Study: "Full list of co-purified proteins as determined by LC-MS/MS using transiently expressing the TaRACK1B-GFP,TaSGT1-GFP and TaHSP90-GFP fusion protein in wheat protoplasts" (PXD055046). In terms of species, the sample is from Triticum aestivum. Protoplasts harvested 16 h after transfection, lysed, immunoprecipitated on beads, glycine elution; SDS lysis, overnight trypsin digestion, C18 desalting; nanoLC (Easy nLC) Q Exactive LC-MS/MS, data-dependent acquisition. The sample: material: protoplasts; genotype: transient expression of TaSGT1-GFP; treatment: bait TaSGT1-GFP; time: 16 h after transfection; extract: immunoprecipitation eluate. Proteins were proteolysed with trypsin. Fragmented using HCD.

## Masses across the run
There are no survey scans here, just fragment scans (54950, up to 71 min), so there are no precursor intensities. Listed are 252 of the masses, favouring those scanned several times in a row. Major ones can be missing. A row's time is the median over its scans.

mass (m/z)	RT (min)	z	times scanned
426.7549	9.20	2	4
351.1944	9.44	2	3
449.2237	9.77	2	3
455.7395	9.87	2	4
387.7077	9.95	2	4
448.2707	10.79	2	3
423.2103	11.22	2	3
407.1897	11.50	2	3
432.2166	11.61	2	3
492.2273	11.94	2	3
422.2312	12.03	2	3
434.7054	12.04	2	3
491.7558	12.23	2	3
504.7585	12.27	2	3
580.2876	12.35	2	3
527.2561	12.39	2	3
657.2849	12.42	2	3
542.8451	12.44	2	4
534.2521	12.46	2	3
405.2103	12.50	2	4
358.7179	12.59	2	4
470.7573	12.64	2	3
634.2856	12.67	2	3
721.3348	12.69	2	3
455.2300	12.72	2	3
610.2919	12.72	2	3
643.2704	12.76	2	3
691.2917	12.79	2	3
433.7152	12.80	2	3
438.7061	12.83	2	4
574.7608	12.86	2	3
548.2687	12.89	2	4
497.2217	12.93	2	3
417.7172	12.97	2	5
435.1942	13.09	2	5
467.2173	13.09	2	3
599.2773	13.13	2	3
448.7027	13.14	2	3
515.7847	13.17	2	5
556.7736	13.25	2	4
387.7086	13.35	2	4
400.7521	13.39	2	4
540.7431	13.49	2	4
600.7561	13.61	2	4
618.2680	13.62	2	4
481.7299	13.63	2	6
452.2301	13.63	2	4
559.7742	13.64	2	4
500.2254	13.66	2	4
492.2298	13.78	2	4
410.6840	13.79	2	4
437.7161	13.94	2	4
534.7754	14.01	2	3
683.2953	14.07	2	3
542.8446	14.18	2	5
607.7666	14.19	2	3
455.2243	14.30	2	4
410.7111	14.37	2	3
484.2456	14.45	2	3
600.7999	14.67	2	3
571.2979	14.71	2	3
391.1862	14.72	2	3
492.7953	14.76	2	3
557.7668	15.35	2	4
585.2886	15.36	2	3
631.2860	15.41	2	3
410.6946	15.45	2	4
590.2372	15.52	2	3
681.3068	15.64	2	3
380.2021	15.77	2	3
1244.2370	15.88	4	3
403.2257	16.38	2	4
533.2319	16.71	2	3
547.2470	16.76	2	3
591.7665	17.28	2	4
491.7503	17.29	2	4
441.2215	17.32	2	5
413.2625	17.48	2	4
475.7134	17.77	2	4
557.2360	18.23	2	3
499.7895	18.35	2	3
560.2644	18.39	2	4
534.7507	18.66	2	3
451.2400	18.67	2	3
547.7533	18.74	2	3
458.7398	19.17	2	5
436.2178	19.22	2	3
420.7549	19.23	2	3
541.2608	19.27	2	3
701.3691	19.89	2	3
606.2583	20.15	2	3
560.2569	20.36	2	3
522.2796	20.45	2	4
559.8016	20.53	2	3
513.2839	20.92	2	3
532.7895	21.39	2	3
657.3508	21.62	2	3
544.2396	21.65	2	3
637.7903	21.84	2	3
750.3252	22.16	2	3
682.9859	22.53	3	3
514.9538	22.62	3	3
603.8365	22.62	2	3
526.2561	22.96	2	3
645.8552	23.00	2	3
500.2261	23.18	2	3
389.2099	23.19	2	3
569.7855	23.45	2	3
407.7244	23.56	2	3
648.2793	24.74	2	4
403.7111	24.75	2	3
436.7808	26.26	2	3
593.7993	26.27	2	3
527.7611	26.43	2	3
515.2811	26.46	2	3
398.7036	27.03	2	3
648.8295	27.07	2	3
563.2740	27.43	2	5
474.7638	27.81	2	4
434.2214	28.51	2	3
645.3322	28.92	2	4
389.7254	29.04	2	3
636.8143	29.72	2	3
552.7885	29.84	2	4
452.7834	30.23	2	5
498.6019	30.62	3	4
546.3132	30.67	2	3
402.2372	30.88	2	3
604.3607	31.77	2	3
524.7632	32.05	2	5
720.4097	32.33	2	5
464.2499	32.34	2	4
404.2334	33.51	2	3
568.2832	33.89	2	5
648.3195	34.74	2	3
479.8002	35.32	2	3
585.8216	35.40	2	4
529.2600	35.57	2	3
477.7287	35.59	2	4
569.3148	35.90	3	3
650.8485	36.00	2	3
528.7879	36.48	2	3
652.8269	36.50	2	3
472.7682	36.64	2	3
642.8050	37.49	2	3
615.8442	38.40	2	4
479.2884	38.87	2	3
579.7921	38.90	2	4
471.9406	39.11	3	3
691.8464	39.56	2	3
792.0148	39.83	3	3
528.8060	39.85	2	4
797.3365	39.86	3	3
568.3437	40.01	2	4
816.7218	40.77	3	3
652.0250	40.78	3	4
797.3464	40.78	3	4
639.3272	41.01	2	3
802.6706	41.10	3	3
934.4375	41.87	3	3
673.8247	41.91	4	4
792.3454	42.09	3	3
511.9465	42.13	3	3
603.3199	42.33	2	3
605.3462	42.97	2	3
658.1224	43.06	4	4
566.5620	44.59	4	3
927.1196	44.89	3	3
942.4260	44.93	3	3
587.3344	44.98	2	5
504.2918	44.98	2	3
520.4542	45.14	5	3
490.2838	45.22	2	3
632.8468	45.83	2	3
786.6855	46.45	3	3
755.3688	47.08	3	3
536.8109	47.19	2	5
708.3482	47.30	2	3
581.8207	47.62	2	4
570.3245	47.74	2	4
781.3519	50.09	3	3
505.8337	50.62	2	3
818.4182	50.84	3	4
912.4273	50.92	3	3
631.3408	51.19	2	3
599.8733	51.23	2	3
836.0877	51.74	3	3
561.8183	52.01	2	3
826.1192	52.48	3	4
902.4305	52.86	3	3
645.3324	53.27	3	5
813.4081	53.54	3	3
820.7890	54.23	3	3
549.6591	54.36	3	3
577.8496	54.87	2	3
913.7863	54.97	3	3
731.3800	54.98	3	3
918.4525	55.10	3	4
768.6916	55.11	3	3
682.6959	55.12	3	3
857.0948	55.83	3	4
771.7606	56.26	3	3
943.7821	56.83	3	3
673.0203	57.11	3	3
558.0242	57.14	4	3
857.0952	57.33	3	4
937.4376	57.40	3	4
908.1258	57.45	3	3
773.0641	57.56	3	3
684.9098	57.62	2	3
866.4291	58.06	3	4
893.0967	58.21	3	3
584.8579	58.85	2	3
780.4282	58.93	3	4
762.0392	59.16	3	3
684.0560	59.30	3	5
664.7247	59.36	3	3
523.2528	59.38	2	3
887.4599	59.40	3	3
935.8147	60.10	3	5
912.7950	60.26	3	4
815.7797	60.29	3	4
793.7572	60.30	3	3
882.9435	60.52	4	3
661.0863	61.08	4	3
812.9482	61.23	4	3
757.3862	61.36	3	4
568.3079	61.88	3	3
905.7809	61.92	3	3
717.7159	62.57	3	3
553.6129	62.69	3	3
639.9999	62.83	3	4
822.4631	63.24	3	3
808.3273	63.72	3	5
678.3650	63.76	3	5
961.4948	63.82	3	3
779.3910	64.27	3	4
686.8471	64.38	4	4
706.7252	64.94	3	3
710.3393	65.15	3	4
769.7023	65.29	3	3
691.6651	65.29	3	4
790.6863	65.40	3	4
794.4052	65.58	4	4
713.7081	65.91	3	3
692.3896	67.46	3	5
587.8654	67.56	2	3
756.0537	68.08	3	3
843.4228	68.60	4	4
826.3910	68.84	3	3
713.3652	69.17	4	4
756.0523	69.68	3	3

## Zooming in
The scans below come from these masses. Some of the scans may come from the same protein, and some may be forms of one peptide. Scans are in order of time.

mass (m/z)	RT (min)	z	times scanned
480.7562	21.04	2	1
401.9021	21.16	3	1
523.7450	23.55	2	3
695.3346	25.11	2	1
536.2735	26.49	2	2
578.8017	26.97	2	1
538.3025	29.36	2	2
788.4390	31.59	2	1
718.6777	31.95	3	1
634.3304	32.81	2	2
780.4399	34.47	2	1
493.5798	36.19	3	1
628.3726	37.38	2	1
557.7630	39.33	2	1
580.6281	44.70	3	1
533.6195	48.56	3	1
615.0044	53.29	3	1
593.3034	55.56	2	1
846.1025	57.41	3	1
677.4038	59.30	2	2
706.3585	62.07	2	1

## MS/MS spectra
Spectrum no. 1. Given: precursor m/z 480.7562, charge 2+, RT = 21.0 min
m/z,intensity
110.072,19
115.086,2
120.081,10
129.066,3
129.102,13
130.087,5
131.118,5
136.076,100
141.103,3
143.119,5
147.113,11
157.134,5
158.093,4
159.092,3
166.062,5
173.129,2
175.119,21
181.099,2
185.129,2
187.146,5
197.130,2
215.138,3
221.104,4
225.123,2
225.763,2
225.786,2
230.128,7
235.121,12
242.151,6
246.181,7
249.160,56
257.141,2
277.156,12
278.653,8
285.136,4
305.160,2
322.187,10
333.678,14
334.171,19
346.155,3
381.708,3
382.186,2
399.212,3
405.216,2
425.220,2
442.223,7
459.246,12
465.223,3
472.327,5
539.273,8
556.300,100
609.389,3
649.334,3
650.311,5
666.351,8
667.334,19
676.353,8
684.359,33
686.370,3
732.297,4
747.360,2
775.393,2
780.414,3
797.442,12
Explained peaks: 175.12 (y1+), 322.19 (y2+), 459.25 (y3+), 556.30 (y4+), 278.65 (y4++), 684.36 (y5+), 797.44 (y6+), 277.16 (b2+), 405.22 (b3+), 158.09 (y1-NH3+), 305.16 (y2-NH3+), 442.22 (y3-NH3+), 539.27 (y4-NH3+), 667.33 (y5-NH3+), 334.17 (y5-NH3++), 780.41 (y6-NH3+), 249.16 (a2+), 235.12 (int. PH), 242.15 (int. LQ), 257.14 (int. HF-CO), 285.14 (int. HF), 382.19 (int. PHF), 110.07 (immonium H), 120.08 (immonium F), 136.08 (immonium Y)
Top hit: YLQPHFR (confidence 99%)

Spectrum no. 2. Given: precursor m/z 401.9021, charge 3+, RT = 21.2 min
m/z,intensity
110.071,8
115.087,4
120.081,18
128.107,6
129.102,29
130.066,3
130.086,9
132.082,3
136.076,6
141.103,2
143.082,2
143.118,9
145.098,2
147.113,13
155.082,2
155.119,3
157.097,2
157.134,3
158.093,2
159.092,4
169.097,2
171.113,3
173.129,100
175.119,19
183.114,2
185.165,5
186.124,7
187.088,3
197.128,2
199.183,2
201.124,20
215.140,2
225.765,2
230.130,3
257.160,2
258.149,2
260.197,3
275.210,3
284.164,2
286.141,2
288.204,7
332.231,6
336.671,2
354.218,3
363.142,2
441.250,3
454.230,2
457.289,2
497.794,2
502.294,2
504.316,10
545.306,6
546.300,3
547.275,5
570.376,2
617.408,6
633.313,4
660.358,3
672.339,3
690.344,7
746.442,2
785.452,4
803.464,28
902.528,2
Explained peaks: 147.11 (y1+), 275.21 (y2+), 332.23 (y3+), 504.32 (y5+), 746.44 (y7+), 803.46 (y8+), 902.53 (y9+), 502.29 (y10++), 201.12 (b2+), 129.10 (y1-H2O+), 130.09 (y1-NH3+), 785.45 (y8-H2O+), 183.11 (b2-H2O+), 284.16 (b3-H2O+), 173.13 (a2+), 157.10 (int. VG), 186.12 (int. GK), 197.13 (int. LT-H2O), 215.14 (int. LT), 257.16 (int. AGK), 286.14 (int. VGE)
Top hit: TVTVGELTAGKK (confidence 99%)

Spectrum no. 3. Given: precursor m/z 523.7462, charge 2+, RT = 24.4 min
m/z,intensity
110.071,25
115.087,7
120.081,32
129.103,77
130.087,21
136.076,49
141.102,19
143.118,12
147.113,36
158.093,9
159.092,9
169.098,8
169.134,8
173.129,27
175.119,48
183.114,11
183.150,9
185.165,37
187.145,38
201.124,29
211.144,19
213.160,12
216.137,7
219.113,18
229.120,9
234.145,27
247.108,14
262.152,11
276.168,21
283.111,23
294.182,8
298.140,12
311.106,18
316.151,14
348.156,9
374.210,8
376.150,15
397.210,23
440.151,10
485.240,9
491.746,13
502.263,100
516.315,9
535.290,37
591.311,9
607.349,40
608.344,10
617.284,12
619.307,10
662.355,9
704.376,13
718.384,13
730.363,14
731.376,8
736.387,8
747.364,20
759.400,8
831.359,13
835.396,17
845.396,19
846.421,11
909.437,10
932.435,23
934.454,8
Explained peaks: 147.11 (y1+), 234.15 (y2+), 397.21 (y3+), 607.35 (y5+), 736.39 (y6+), 311.11 (b2+), 440.15 (b3+), 129.10 (y1-H2O+), 130.09 (y1-NH3+), 216.14 (y2-H2O+), 718.38 (y6-H2O+), 247.11 (b2-CH4SO+), 376.15 (b3-CH4SO+), 283.11 (a2+), 491.75 (precursor-CH4SO++), 374.21 (int. PLY), 136.08 (immonium Y)
Top hit: M(ox)YEPLYSK (confidence 99%)

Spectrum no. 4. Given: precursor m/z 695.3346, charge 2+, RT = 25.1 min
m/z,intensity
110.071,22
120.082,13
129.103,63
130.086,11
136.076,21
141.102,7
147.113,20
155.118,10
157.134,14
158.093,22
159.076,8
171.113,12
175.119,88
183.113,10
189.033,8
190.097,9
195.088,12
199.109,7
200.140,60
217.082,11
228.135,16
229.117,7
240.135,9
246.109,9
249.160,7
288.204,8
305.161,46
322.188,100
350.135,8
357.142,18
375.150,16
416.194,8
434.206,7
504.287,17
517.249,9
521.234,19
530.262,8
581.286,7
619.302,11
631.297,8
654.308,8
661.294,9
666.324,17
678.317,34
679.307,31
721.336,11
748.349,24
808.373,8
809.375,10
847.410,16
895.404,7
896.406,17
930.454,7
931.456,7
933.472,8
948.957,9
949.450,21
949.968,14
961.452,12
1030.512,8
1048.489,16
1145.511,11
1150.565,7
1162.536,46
Explained peaks: 175.12 (y1+), 288.20 (y2+), 504.29 (y4+), 619.30 (y5+), 748.35 (y6+), 847.41 (y7+), 961.45 (y8+), 1048.49 (y9+), 1162.54 (y10+), 228.14 (b2+), 158.09 (y1-NH3+), 1145.51 (y10-NH3+), 200.14 (a2+)
Top hit: NINSNVEDSELR (confidence 99%)

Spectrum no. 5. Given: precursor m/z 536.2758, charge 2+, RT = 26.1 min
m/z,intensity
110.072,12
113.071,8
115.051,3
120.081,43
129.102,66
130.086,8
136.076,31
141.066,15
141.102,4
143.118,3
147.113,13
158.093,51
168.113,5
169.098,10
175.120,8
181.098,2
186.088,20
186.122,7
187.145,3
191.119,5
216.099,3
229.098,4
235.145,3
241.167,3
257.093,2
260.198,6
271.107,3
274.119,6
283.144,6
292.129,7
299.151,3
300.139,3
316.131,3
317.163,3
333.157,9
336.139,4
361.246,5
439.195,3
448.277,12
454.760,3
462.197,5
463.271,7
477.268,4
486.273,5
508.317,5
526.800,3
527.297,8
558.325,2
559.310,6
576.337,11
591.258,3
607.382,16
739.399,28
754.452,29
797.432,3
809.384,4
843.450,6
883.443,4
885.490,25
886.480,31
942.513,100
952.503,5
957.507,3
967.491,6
Explained peaks: 147.11 (y1+), 260.20 (y2+), 361.25 (y3+), 448.28 (y4+), 576.34 (y5+), 739.40 (y6+), 957.51 (y8+), 186.09 (b2+), 333.16 (b3+), 129.10 (y1-H2O+), 130.09 (y1-NH3+), 558.33 (y5-H2O+), 559.31 (y5-NH3+), 316.13 (b3-NH3+), 158.09 (a2+), 439.20 (int. FYQ), 120.08 (immonium F), 136.08 (immonium Y)
Top hit: NAFYQSTIK (confidence 99%)

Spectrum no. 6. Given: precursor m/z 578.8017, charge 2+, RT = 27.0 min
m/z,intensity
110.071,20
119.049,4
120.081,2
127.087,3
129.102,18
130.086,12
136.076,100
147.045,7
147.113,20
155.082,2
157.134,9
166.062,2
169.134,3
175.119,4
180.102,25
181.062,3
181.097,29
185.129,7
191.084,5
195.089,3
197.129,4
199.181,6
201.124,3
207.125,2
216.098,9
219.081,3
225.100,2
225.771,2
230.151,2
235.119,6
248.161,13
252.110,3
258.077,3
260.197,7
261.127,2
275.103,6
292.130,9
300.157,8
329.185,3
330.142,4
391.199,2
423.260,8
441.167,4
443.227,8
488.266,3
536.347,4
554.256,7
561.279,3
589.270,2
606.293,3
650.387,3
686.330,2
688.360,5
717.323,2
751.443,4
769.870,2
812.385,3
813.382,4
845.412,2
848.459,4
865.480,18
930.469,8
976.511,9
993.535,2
Explained peaks: 147.11 (y1+), 260.20 (y2+), 423.26 (y3+), 536.35 (y4+), 650.39 (y5+), 751.44 (y6+), 865.48 (y7+), 993.54 (y8+), 292.13 (b2+), 129.10 (y1-H2O+), 130.09 (y1-NH3+), 848.46 (y7-NH3+), 976.51 (y8-NH3+), 488.27 (y8-H2O++), 275.10 (b2-NH3+), 717.32 (b6-NH3+), 216.10 (int. NT), 329.19 (int. TNL), 330.14 (int. NTN), 391.20 (int. NLY), 443.23 (int. NTNL), 136.08 (immonium Y)
Top hit: YQNTNLYLK (confidence 99%)

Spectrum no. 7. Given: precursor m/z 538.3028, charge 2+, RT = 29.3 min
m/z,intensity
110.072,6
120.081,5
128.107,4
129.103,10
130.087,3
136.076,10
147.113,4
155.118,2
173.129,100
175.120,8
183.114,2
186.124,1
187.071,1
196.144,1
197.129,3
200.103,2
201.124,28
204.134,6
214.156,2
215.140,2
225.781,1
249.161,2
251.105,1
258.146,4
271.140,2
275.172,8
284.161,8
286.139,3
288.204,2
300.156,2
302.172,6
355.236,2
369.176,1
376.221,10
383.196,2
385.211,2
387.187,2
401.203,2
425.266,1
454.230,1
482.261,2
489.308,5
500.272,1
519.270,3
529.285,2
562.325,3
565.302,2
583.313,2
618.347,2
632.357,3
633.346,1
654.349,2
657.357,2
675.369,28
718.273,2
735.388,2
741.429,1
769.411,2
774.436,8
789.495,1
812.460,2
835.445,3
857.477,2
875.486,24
Compared with scan 2, this peptide measures about 128.09 Da lighter. The peaks in common include that scan's b2+ and y1+. Shifted by that mass: that scan's y3+ to 204.13 (y2+ here), y5+ to 376.22 (y4+ here), y7+ to 618.35 (y6+ here), y8+ to 675.37 (y7+ here), y9+ to 774.44 (y8+ here).
Explained peaks: 147.11 (y1+), 204.13 (y2+), 275.17 (y3+), 376.22 (y4+), 489.31 (y5+), 618.35 (y6+), 675.37 (y7+), 774.44 (y8+), 875.49 (y9+), 201.12 (b2+), 302.17 (b3+), 129.10 (y1-H2O+), 130.09 (y1-NH3+), 186.12 (y2-H2O+), 258.15 (y3-NH3+), 657.36 (y7-H2O+), 857.48 (y9-H2O+), 183.11 (b2-H2O+), 284.16 (b3-H2O+), 173.13 (a2+), 187.07 (int. GE), 197.13 (int. LT-H2O), 215.14 (int. LT), 286.14 (int. VGE), 300.16 (int. GEL), 387.19 (int. TVGE), 401.20 (int. GELT)
Top hit: TVTVGELTAGK (confidence 99%)

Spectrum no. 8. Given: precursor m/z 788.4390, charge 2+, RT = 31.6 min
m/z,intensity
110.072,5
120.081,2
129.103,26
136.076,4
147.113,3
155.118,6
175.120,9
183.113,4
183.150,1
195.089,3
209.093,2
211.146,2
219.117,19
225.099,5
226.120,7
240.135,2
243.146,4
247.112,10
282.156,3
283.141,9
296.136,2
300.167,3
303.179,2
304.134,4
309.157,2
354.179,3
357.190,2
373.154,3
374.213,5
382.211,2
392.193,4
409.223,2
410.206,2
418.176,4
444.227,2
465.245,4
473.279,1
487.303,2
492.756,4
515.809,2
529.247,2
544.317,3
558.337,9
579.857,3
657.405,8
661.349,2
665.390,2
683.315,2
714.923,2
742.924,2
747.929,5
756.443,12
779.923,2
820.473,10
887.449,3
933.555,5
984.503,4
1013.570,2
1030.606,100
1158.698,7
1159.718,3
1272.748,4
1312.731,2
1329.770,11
Explained peaks: 175.12 (y1+), 303.18 (y2+), 374.21 (y3+), 487.30 (y4+), 558.34 (y5+), 657.41 (y6+), 820.47 (y7+), 933.56 (y8+), 1030.61 (y9+), 515.81 (y9++), 1158.70 (y10+), 579.86 (y10++), 1272.75 (y11+), 1329.77 (y12+), 665.39 (y12++), 714.92 (y13++), 247.11 (b2+), 304.13 (b3+), 418.18 (b4+), 357.19 (y3-NH3+), 1312.73 (y12-NH3+), 183.11 (b2-CH4SO+), 240.14 (b3-CH4SO+), 354.18 (b4-CH4SO+), 529.25 (b5-NH3+), 219.12 (a2+), 756.44 (precursor-CH4SO++), 779.92 (precursor-NH3++), 183.15 (int. PL-CO), 211.15 (int. PL), 243.15 (int. NK), 300.17 (int. GNK), 473.28 (int. PLYV), 544.32 (int. PLYVA), 136.08 (immonium Y)
Top hit: M(ox)VGNKPLYVALAQR (confidence 99%)

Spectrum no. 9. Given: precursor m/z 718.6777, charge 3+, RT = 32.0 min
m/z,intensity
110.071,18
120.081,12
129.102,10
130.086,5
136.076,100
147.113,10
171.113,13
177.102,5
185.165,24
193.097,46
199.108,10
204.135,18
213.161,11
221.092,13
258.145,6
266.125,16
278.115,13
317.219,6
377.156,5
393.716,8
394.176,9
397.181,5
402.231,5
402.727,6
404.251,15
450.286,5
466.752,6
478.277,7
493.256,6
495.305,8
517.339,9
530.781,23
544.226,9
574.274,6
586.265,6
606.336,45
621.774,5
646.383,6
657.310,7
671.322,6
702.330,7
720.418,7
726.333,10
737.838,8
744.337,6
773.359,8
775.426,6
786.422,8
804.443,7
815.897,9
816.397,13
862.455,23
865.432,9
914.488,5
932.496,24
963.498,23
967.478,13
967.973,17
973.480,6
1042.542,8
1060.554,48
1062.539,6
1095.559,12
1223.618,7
Explained peaks: 147.11 (y1+), 815.90 (y14++), 865.43 (y15++), 967.48 (y17++), 221.09 (b2+), 278.12 (b3+), 129.10 (y1-H2O+), 130.09 (y1-NH3+), 258.15 (y2-H2O+), 193.10 (a2+), 110.07 (immonium H), 120.08 (immonium F), 136.08 (immonium Y), 816.40 (y14++ iso1), 967.97 (y17++ iso1)
Top hit: GYGFVQYERDEAAHAAIEK (confidence 90%)
Likely also present: LVQHQPTQYPTSEELSIGK, 3+, precursor 719.04. Ions: 204.14 (y2+), 213.16 (b2+), 317.22 (y3+), 404.25 (y4+), 478.28 (b4+), 517.34 (y5+), 606.34 (b5+), 646.38 (y6+), 775.43 (y7+), 804.44 (b7+), 862.46 (y8+), 932.50 (b8+), 963.50 (y9+), 1060.55 (y10+), 1095.56 (b9+), 1223.62 (y11+)

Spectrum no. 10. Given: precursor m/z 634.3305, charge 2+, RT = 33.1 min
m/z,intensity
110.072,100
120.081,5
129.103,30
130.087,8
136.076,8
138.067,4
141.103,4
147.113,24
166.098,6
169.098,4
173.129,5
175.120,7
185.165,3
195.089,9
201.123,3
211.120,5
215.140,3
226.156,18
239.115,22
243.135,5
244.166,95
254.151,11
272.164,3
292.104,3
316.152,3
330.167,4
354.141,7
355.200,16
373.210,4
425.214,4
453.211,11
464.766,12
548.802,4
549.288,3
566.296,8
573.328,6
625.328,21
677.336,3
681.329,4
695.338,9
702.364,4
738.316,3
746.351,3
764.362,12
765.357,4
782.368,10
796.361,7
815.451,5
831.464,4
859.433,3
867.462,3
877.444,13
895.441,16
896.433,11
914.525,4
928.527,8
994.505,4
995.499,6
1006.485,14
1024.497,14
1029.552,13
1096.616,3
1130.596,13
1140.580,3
Explained peaks: 147.11 (y1+), 244.17 (y2+), 373.21 (y3+), 573.33 (y5+), 702.36 (y6+), 815.45 (y7+), 914.53 (y8+), 1029.55 (y9+), 1130.60 (y10+), 239.12 (b2+), 354.14 (b3+), 453.21 (b4+), 566.30 (b5+), 695.34 (b6+), 782.37 (b7+), 1024.50 (b9+), 129.10 (y1-H2O+), 130.09 (y1-NH3+), 226.16 (y2-H2O+), 355.20 (y3-H2O+), 677.34 (b6-H2O+), 764.36 (b7-H2O+), 877.44 (b8-H2O+), 1006.49 (b9-H2O+), 211.12 (a2+), 425.21 (a4+), 625.33 (precursor-H2O++), 173.13 (int. SL-CO), 201.12 (int. SL), 215.14 (int. LE-CO), 243.14 (int. LE), 316.15 (int. TDV), 330.17 (int. LES), 110.07 (immonium H)
Top hit: HTDVLESLEPK (confidence 99%)

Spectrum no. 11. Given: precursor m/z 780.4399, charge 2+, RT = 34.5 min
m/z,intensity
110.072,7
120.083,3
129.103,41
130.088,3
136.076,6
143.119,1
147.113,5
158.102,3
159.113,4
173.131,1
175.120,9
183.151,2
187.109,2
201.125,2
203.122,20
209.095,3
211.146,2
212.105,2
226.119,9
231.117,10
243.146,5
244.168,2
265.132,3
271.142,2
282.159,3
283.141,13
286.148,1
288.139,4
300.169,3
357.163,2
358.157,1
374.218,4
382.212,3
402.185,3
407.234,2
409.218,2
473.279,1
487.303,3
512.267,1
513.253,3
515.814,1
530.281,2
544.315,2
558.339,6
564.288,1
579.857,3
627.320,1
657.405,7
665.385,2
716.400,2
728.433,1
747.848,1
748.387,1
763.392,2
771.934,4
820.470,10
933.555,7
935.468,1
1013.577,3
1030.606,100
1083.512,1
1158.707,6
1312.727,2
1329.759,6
Relative to scan 8, the neutral mass is about 16.00 Da lighter. Recurring here: scan 8's y7+, y8+, y9+, y9++, y10+, y10++, y12+ and y12++. Moved by the same mass: that scan's b2+ to 231.12, b3+ to 288.14, b4+ to 402.19.
Explained peaks: 175.12 (y1+), 374.22 (y3+), 487.30 (y4+), 558.34 (y5+), 657.41 (y6+), 820.47 (y7+), 933.56 (y8+), 1030.61 (y9+), 515.81 (y9++), 1158.71 (y10+), 579.86 (y10++), 1329.76 (y12+), 665.39 (y12++), 231.12 (b2+), 288.14 (b3+), 402.19 (b4+), 530.28 (b5+), 627.32 (b6+), 286.15 (y2-NH3+), 1013.58 (y9-NH3+), 1312.73 (y12-NH3+), 512.27 (b5-H2O+), 513.25 (b5-NH3+), 203.12 (a2+), 771.93 (precursor-NH3++), 183.15 (int. PL-CO), 211.15 (int. PL), 243.15 (int. NK), 271.14 (int. VGN), 300.17 (int. GNK), 473.28 (int. PLYV), 544.32 (int. PLYVA), 136.08 (immonium Y)
Top hit: MVGNKPLYVALAQR (confidence 99%)

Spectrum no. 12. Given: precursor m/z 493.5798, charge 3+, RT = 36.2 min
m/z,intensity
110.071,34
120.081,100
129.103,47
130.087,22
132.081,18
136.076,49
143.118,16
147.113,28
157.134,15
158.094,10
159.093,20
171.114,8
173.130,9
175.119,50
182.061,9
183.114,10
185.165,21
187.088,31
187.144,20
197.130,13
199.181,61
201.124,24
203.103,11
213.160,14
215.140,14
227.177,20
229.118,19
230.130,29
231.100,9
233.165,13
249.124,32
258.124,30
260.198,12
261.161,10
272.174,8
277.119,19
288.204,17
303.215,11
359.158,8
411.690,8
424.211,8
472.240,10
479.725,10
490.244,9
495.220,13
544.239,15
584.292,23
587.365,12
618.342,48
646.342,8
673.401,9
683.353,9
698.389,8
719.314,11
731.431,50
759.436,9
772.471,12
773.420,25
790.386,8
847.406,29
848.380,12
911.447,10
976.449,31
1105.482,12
Explained peaks: 147.11 (y1+), 303.22 (y2+), 618.34 (y4+), 790.39 (y6+), 847.41 (y7+), 424.21 (y7++), 976.45 (y8+), 1105.48 (y9+), 227.18 (b2+), 129.10 (y1-H2O+), 130.09 (y1-NH3+), 479.73 (y8-H2O++), 544.24 (y9-H2O++), 199.18 (a2+), 120.08 (immonium F), 159.09 (immonium W)
Top hit: ILFEEGGDWERK (confidence 99%)

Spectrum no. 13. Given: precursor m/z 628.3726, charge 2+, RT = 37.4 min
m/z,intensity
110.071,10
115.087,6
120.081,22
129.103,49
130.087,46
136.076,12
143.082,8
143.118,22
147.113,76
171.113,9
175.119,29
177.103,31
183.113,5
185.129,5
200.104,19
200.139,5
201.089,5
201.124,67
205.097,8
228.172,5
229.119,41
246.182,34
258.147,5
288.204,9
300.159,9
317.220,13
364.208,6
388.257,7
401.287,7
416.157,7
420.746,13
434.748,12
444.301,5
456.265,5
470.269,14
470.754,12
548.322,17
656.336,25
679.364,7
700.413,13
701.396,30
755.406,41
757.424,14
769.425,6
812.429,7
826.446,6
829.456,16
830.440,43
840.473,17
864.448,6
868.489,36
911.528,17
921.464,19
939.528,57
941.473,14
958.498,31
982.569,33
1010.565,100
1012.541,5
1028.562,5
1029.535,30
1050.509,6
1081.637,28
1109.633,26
Explained peaks: 147.11 (y1+), 246.18 (y2+), 317.22 (y3+), 388.26 (y4+), 656.34 (b6+), 755.41 (b7+), 868.49 (b8+), 434.75 (b8++), 939.53 (b9+), 470.27 (b9++), 1010.57 (b10+), 1109.63 (b11+), 130.09 (y1-NH3+), 228.17 (y2-H2O+), 1081.64 (y10-H2O+), 129.10 (a2+), 911.53 (a9+), 982.57 (a10+), 115.09 (int. AA-CO), 143.08 (int. AA), 143.12 (int. GL-CO), 171.11 (int. GL), 185.13 (int. LA)
Top hit: VGLRDDVLAAVK (confidence 99%)

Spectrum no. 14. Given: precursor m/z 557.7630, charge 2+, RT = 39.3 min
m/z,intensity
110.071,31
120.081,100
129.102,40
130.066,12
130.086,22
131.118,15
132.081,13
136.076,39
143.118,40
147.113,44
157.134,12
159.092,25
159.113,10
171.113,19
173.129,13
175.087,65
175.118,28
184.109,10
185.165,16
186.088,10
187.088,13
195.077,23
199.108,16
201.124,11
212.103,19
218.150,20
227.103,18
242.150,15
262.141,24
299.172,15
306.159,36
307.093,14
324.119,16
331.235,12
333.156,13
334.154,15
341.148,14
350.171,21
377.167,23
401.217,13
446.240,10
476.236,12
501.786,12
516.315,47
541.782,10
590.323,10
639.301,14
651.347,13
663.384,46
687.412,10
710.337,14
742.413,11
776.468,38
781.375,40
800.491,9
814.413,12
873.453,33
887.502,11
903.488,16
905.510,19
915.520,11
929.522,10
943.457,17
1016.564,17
Explained peaks: 147.11 (y1+), 262.14 (y2+), 377.17 (y3+), 710.34 (y6+), 781.38 (y7+), 334.15 (b2+), 476.24 (b4+), 639.30 (b5+), 129.10 (y1-H2O+), 130.09 (y1-NH3+), 306.16 (a2+), 120.08 (immonium F), 136.08 (immonium Y), 159.09 (immonium W)
Top hit: FWAAYVDDK (confidence 99%)

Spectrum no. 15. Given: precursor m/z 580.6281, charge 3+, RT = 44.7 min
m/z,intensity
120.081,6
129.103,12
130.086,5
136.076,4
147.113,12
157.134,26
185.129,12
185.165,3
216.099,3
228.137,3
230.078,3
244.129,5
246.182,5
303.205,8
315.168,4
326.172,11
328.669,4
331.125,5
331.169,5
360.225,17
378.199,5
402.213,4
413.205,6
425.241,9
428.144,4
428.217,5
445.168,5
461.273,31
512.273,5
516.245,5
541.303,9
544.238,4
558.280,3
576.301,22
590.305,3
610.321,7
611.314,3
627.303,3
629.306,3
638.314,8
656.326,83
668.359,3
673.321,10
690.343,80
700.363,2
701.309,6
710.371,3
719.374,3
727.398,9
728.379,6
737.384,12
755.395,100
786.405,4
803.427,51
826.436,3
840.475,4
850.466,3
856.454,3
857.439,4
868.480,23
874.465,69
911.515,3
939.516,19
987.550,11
Explained peaks: no ion series assigned
Top hit: unidentified

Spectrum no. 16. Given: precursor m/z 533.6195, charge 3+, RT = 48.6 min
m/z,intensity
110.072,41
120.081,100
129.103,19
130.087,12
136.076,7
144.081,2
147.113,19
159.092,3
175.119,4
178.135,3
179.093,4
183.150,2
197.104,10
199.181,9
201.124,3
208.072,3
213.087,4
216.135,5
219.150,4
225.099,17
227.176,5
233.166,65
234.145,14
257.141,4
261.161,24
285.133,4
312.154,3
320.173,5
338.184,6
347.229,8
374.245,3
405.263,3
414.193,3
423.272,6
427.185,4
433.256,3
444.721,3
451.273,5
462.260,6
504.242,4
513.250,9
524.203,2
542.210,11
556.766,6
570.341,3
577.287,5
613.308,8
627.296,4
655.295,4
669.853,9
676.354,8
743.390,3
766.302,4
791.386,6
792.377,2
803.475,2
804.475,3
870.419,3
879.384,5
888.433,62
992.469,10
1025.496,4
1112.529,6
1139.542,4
Explained peaks: 147.11 (y1+), 234.15 (y2+), 347.23 (y3+), 462.26 (y4+), 577.29 (y5+), 676.35 (y6+), 791.39 (y7+), 888.43 (y8+), 444.72 (y8++), 1025.50 (y9+), 513.25 (y9++), 1112.53 (y10+), 556.77 (y10++), 613.31 (y11++), 669.85 (y12++), 743.39 (y13++), 261.16 (b2+), 374.25 (b3+), 129.10 (y1-H2O+), 130.09 (y1-NH3+), 216.14 (y2-H2O+), 870.42 (y8-H2O+), 504.24 (y9-H2O++), 233.17 (a2+), 197.10 (int. SH-CO), 199.18 (int. LL-CO), 201.12 (int. LS), 213.09 (int. PD), 225.10 (int. SH), 227.18 (int. LL), 320.17 (int. LSH-H2O), 338.18 (int. LSH), 427.19 (int. PDVD), 542.21 (int. PDVDD), 655.30 (int. PDVDDL), 110.07 (immonium H), 120.08 (immonium F)
Top hit: LFLLSHPDVDDLSK (confidence 99%)

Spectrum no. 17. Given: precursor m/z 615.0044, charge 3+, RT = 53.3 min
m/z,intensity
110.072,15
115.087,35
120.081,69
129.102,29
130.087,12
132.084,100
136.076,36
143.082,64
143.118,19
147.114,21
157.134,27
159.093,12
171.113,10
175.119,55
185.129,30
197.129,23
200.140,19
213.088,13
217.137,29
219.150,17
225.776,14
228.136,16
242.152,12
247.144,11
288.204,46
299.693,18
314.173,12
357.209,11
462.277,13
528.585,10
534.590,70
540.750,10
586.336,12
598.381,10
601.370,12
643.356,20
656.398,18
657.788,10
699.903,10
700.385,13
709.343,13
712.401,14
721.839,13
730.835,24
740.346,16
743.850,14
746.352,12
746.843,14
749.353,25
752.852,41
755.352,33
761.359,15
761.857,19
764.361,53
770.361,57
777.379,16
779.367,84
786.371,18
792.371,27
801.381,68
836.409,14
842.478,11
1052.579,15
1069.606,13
Explained peaks: 175.12 (y1+), 288.20 (y2+), 598.38 (y5+), 299.69 (y5++), 357.21 (y6++), 462.28 (y8++), 586.34 (y10++), 643.36 (y11++), 699.90 (y12++), 185.13 (b2+), 314.17 (b3+), 157.13 (a2+), 120.08 (immonium F)
Top hit: ALEMLNFTPIN(deam)GRPIR (confidence 99%)

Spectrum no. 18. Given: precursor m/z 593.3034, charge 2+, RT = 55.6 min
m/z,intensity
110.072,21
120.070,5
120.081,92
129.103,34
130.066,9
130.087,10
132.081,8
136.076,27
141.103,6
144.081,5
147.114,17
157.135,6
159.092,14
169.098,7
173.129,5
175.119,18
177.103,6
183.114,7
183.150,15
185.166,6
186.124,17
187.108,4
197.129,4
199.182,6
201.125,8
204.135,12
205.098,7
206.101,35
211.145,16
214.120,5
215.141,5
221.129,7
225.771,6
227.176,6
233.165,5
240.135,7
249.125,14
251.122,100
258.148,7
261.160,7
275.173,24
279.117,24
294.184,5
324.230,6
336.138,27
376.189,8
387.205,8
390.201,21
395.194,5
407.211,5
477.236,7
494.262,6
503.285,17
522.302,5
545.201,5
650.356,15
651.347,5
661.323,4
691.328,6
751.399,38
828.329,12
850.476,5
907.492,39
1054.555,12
Explained peaks: 147.11 (y1+), 204.14 (y2+), 275.17 (y3+), 390.20 (y4+), 503.29 (y5+), 650.36 (y6+), 751.40 (y7+), 850.48 (y8+), 907.49 (y9+), 1054.56 (y10+), 279.12 (b2+), 336.14 (b3+), 129.10 (y1-H2O+), 130.09 (y1-NH3+), 186.12 (y2-H2O+), 187.11 (y2-NH3+), 258.15 (y3-NH3+), 251.12 (a2+), 173.13 (int. VT-CO), 177.10 (int. FG-CO), 183.11 (int. VT-H2O), 201.13 (int. VT), 205.10 (int. FG), 221.13 (int. TF-CO), 233.17 (int. FL-CO), 249.13 (int. TF), 261.16 (int. FL), 376.19 (int. FLD), 477.24 (int. TFLD), 120.08 (immonium F)
Top hit: MFGVTFLDAGK (confidence 99%)

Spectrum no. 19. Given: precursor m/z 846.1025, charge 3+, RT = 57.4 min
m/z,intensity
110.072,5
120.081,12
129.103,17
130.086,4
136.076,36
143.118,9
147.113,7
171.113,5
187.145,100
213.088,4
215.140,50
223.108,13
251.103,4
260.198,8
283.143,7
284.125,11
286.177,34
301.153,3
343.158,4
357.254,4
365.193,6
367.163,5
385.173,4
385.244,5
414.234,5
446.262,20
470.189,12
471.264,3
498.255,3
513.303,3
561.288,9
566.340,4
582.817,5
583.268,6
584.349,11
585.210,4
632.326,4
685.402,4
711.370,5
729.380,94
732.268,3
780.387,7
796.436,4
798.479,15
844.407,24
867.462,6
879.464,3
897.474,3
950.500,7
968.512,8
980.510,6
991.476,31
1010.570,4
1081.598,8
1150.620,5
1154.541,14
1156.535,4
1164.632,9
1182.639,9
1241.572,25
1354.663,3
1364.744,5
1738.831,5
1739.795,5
Explained peaks: 147.11 (y1+), 260.20 (y2+), 446.26 (y4+), 561.29 (y5+), 632.33 (y6+), 729.38 (y7+), 365.19 (y7++), 844.41 (y8+), 991.48 (y9+), 1154.54 (y10+), 1241.57 (y11+), 1354.66 (y12+), 1738.83 (y16+), 215.14 (b2+), 286.18 (b3+), 385.24 (b4+), 798.48 (b8+), 1081.60 (b11+), 1182.64 (b12+), 129.10 (y1-H2O+), 130.09 (y1-NH3+), 711.37 (y7-H2O+), 1164.63 (b12-H2O+), 582.82 (b12-H2O++), 1364.74 (b14-H2O+), 187.15 (a2+), 143.12 (int. AV-CO), 171.11 (int. AV), 213.09 (int. PD), 223.11 (int. SY-CO), 251.10 (int. SY), 284.13 (int. PDA), 301.15 (int. GDK), 385.17 (int. PDAT), 414.23 (int. GDKL), 470.19 (int. PADGE), 498.26 (int. PDATL), 120.08 (immonium F), 136.08 (immonium Y)
Top hit: TIAVGDKLPDATLSYFDPADGELK (confidence 99%)

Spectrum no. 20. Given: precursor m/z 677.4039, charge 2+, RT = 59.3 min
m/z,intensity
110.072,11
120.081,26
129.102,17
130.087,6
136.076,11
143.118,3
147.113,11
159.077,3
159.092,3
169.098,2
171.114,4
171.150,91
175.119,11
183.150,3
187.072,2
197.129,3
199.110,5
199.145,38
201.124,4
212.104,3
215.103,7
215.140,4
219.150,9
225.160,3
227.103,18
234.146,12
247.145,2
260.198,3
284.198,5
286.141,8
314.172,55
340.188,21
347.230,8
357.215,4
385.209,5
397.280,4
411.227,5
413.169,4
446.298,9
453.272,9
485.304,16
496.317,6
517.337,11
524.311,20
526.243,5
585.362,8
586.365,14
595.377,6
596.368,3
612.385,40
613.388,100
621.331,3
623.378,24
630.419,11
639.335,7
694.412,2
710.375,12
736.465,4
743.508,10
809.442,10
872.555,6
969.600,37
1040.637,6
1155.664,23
Explained peaks: 147.11 (y1+), 234.15 (y2+), 347.23 (y3+), 446.30 (y4+), 517.34 (y5+), 630.42 (y6+), 743.51 (y7+), 872.56 (y8+), 969.60 (y9+), 485.30 (y9++), 1040.64 (y10+), 1155.66 (y11+), 199.15 (b2+), 314.17 (b3+), 385.21 (b4+), 129.10 (y1-H2O+), 130.09 (y1-NH3+), 613.39 (y6-NH3+), 171.15 (a2+), 357.22 (a4+), 143.12 (int. AV-CO), 159.08 (int. DA-CO), 169.10 (int. AP), 171.11 (int. AV), 187.07 (int. DA), 199.11 (int. PE-CO), 201.12 (int. IS), 215.10 (int. VD), 227.10 (int. PE), 284.20 (int. LAV), 286.14 (int. VDA), 340.19 (int. PEI), 397.28 (int. ILAV), 411.23 (int. APEI), 413.17 (int. DAPE), 453.27 (int. PEIL), 524.31 (int. PEILA), 623.38 (int. PEILAV)
Top hit: VVDAPEILAVISK (confidence 99%)

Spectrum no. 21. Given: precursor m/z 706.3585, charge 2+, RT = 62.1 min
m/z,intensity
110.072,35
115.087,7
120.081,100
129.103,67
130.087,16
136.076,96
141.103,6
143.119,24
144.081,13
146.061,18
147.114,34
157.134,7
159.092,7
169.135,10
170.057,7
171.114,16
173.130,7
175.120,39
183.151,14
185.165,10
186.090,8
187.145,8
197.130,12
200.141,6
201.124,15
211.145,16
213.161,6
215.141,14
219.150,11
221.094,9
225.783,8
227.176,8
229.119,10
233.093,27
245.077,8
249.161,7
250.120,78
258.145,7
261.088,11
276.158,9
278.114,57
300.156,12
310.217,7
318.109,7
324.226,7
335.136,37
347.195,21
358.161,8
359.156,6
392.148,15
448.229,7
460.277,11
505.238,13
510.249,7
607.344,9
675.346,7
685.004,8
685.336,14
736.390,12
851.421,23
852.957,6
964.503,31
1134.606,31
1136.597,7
Explained peaks: 147.11 (y1+), 276.16 (y2+), 347.20 (y3+), 460.28 (y4+), 607.34 (y5+), 736.39 (y6+), 851.42 (y7+), 964.50 (y8+), 1134.61 (y10+), 278.11 (b2+), 335.14 (b3+), 129.10 (y1-H2O+), 130.09 (y1-NH3+), 258.15 (y2-H2O+), 261.09 (b2-NH3+), 318.11 (b3-NH3+), 250.12 (a2+), 143.12 (int. GL-CO), 171.11 (int. GL), 201.12 (int. LD-CO), 221.09 (int. YG), 227.18 (int. LL), 229.12 (int. LD), 245.08 (int. DE), 358.16 (int. LDE), 392.15 (int. DEF), 120.08 (immonium F), 136.08 (immonium Y)
Top hit: NYGLLDEFLAEK (confidence 99%)

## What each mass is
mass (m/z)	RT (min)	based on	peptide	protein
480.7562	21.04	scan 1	YLQPHFR	26S proteasome regulatory subunit RPN7 (A0A9R1I7Y7)
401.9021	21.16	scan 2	TVTVGELTAGKK	Glutaredoxin-dependent peroxiredoxin (A0A3B6PKF7)
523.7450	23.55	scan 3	M(ox)YEPLYSK	Nucleosome assembly protein (A0A3B5Y5G6)
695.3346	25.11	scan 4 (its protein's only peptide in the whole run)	NINSNVEDSELR	RRM domain-containing protein (A0A9R1KAH2) (rests on one peptide)
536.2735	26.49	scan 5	NAFYQSTIK	26S proteasome regulatory subunit RPN7 (A0A9R1I7Y7)
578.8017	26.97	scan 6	YQNTNLYLK	Polyadenylate-binding protein (A0A9R1KSP2)
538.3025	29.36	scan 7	TVTVGELTAGK	Glutaredoxin-dependent peroxiredoxin (A0A3B6PKF7)
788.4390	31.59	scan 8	M(ox)VGNKPLYVALAQR	Polyadenylate-binding protein (A0A9R1KSP2)
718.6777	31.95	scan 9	GYGFVQYERDEAAHAAIEK	Polyadenylate-binding protein (A0A9R1KSP2)
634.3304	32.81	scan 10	HTDVLESLEPK	Nucleosome assembly protein (A0A3B5Y5G6)
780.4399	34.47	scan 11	MVGNKPLYVALAQR	Polyadenylate-binding protein (A0A9R1KSP2)
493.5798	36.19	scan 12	ILFEEGGDWERK	a variant or close relative of 26S proteasome regulatory subunit RPN7 (A0A9R1I7Y7)
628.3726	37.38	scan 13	VGLRDDVLAAVK	a variant or close relative of 26S proteasome regulatory subunit RPN7 (A0A9R1I7Y7)
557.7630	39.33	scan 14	FWAAYVDDK	glutathione transferase (A0A3B6TR99)
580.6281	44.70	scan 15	not assigned	-
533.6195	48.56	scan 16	LFLLSHPDVDDLSK	26S proteasome regulatory subunit RPN7 (A0A9R1I7Y7)
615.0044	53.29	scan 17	ALEMLNFTPIN(deam)GRPIR	Polyadenylate-binding protein (A0A9R1KSP2)
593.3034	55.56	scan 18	MFGVTFLDAGK	glutathione transferase (A0A3B6TR99)
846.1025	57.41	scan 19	TIAVGDKLPDATLSYFDPADGELK	Glutaredoxin-dependent peroxiredoxin (A0A3B6PKF7)
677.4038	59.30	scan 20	VVDAPEILAVISK	26S proteasome regulatory subunit RPN7 (A0A9R1I7Y7)
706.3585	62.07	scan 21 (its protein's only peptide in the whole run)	NYGLLDEFLAEK	Vacuolar protein sorting-associated protein 54 C-terminal domain-containing protein (A0A9R1DFU7) (rests on one peptide)

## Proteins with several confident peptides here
- Scans 1, 5, 12, 13, 16 and 20: 6 peptides of 26S proteasome regulatory subunit RPN7 (CFC21_083557, A0A9R1I7Y7) or of its close relatives.
- Scans 2, 7 and 19: 3 peptides of Glutaredoxin-dependent peroxiredoxin (LOC123136781, A0A3B6PKF7). These scans cover residues 64-99 of its 226 residues.
- Scans 3 and 10: 2 peptides of Nucleosome assembly protein (LOC123065052, A0A3B5Y5G6). These scans cover residues 77-87 and 123-130 of its 397 residues.
- Scans 6, 8, 9, 11 and 17: 4 peptides of Polyadenylate-binding protein (CFC21_071132, A0A9R1KSP2). These scans cover residues 89-104, 161-179, 311-319 and 378-391 of its 651 residues.
- Scans 14 and 18: 2 peptides of glutathione transferase (LOC123169443, A0A3B6TR99). These scans cover residues 100-108 and 180-190 of its 235 residues.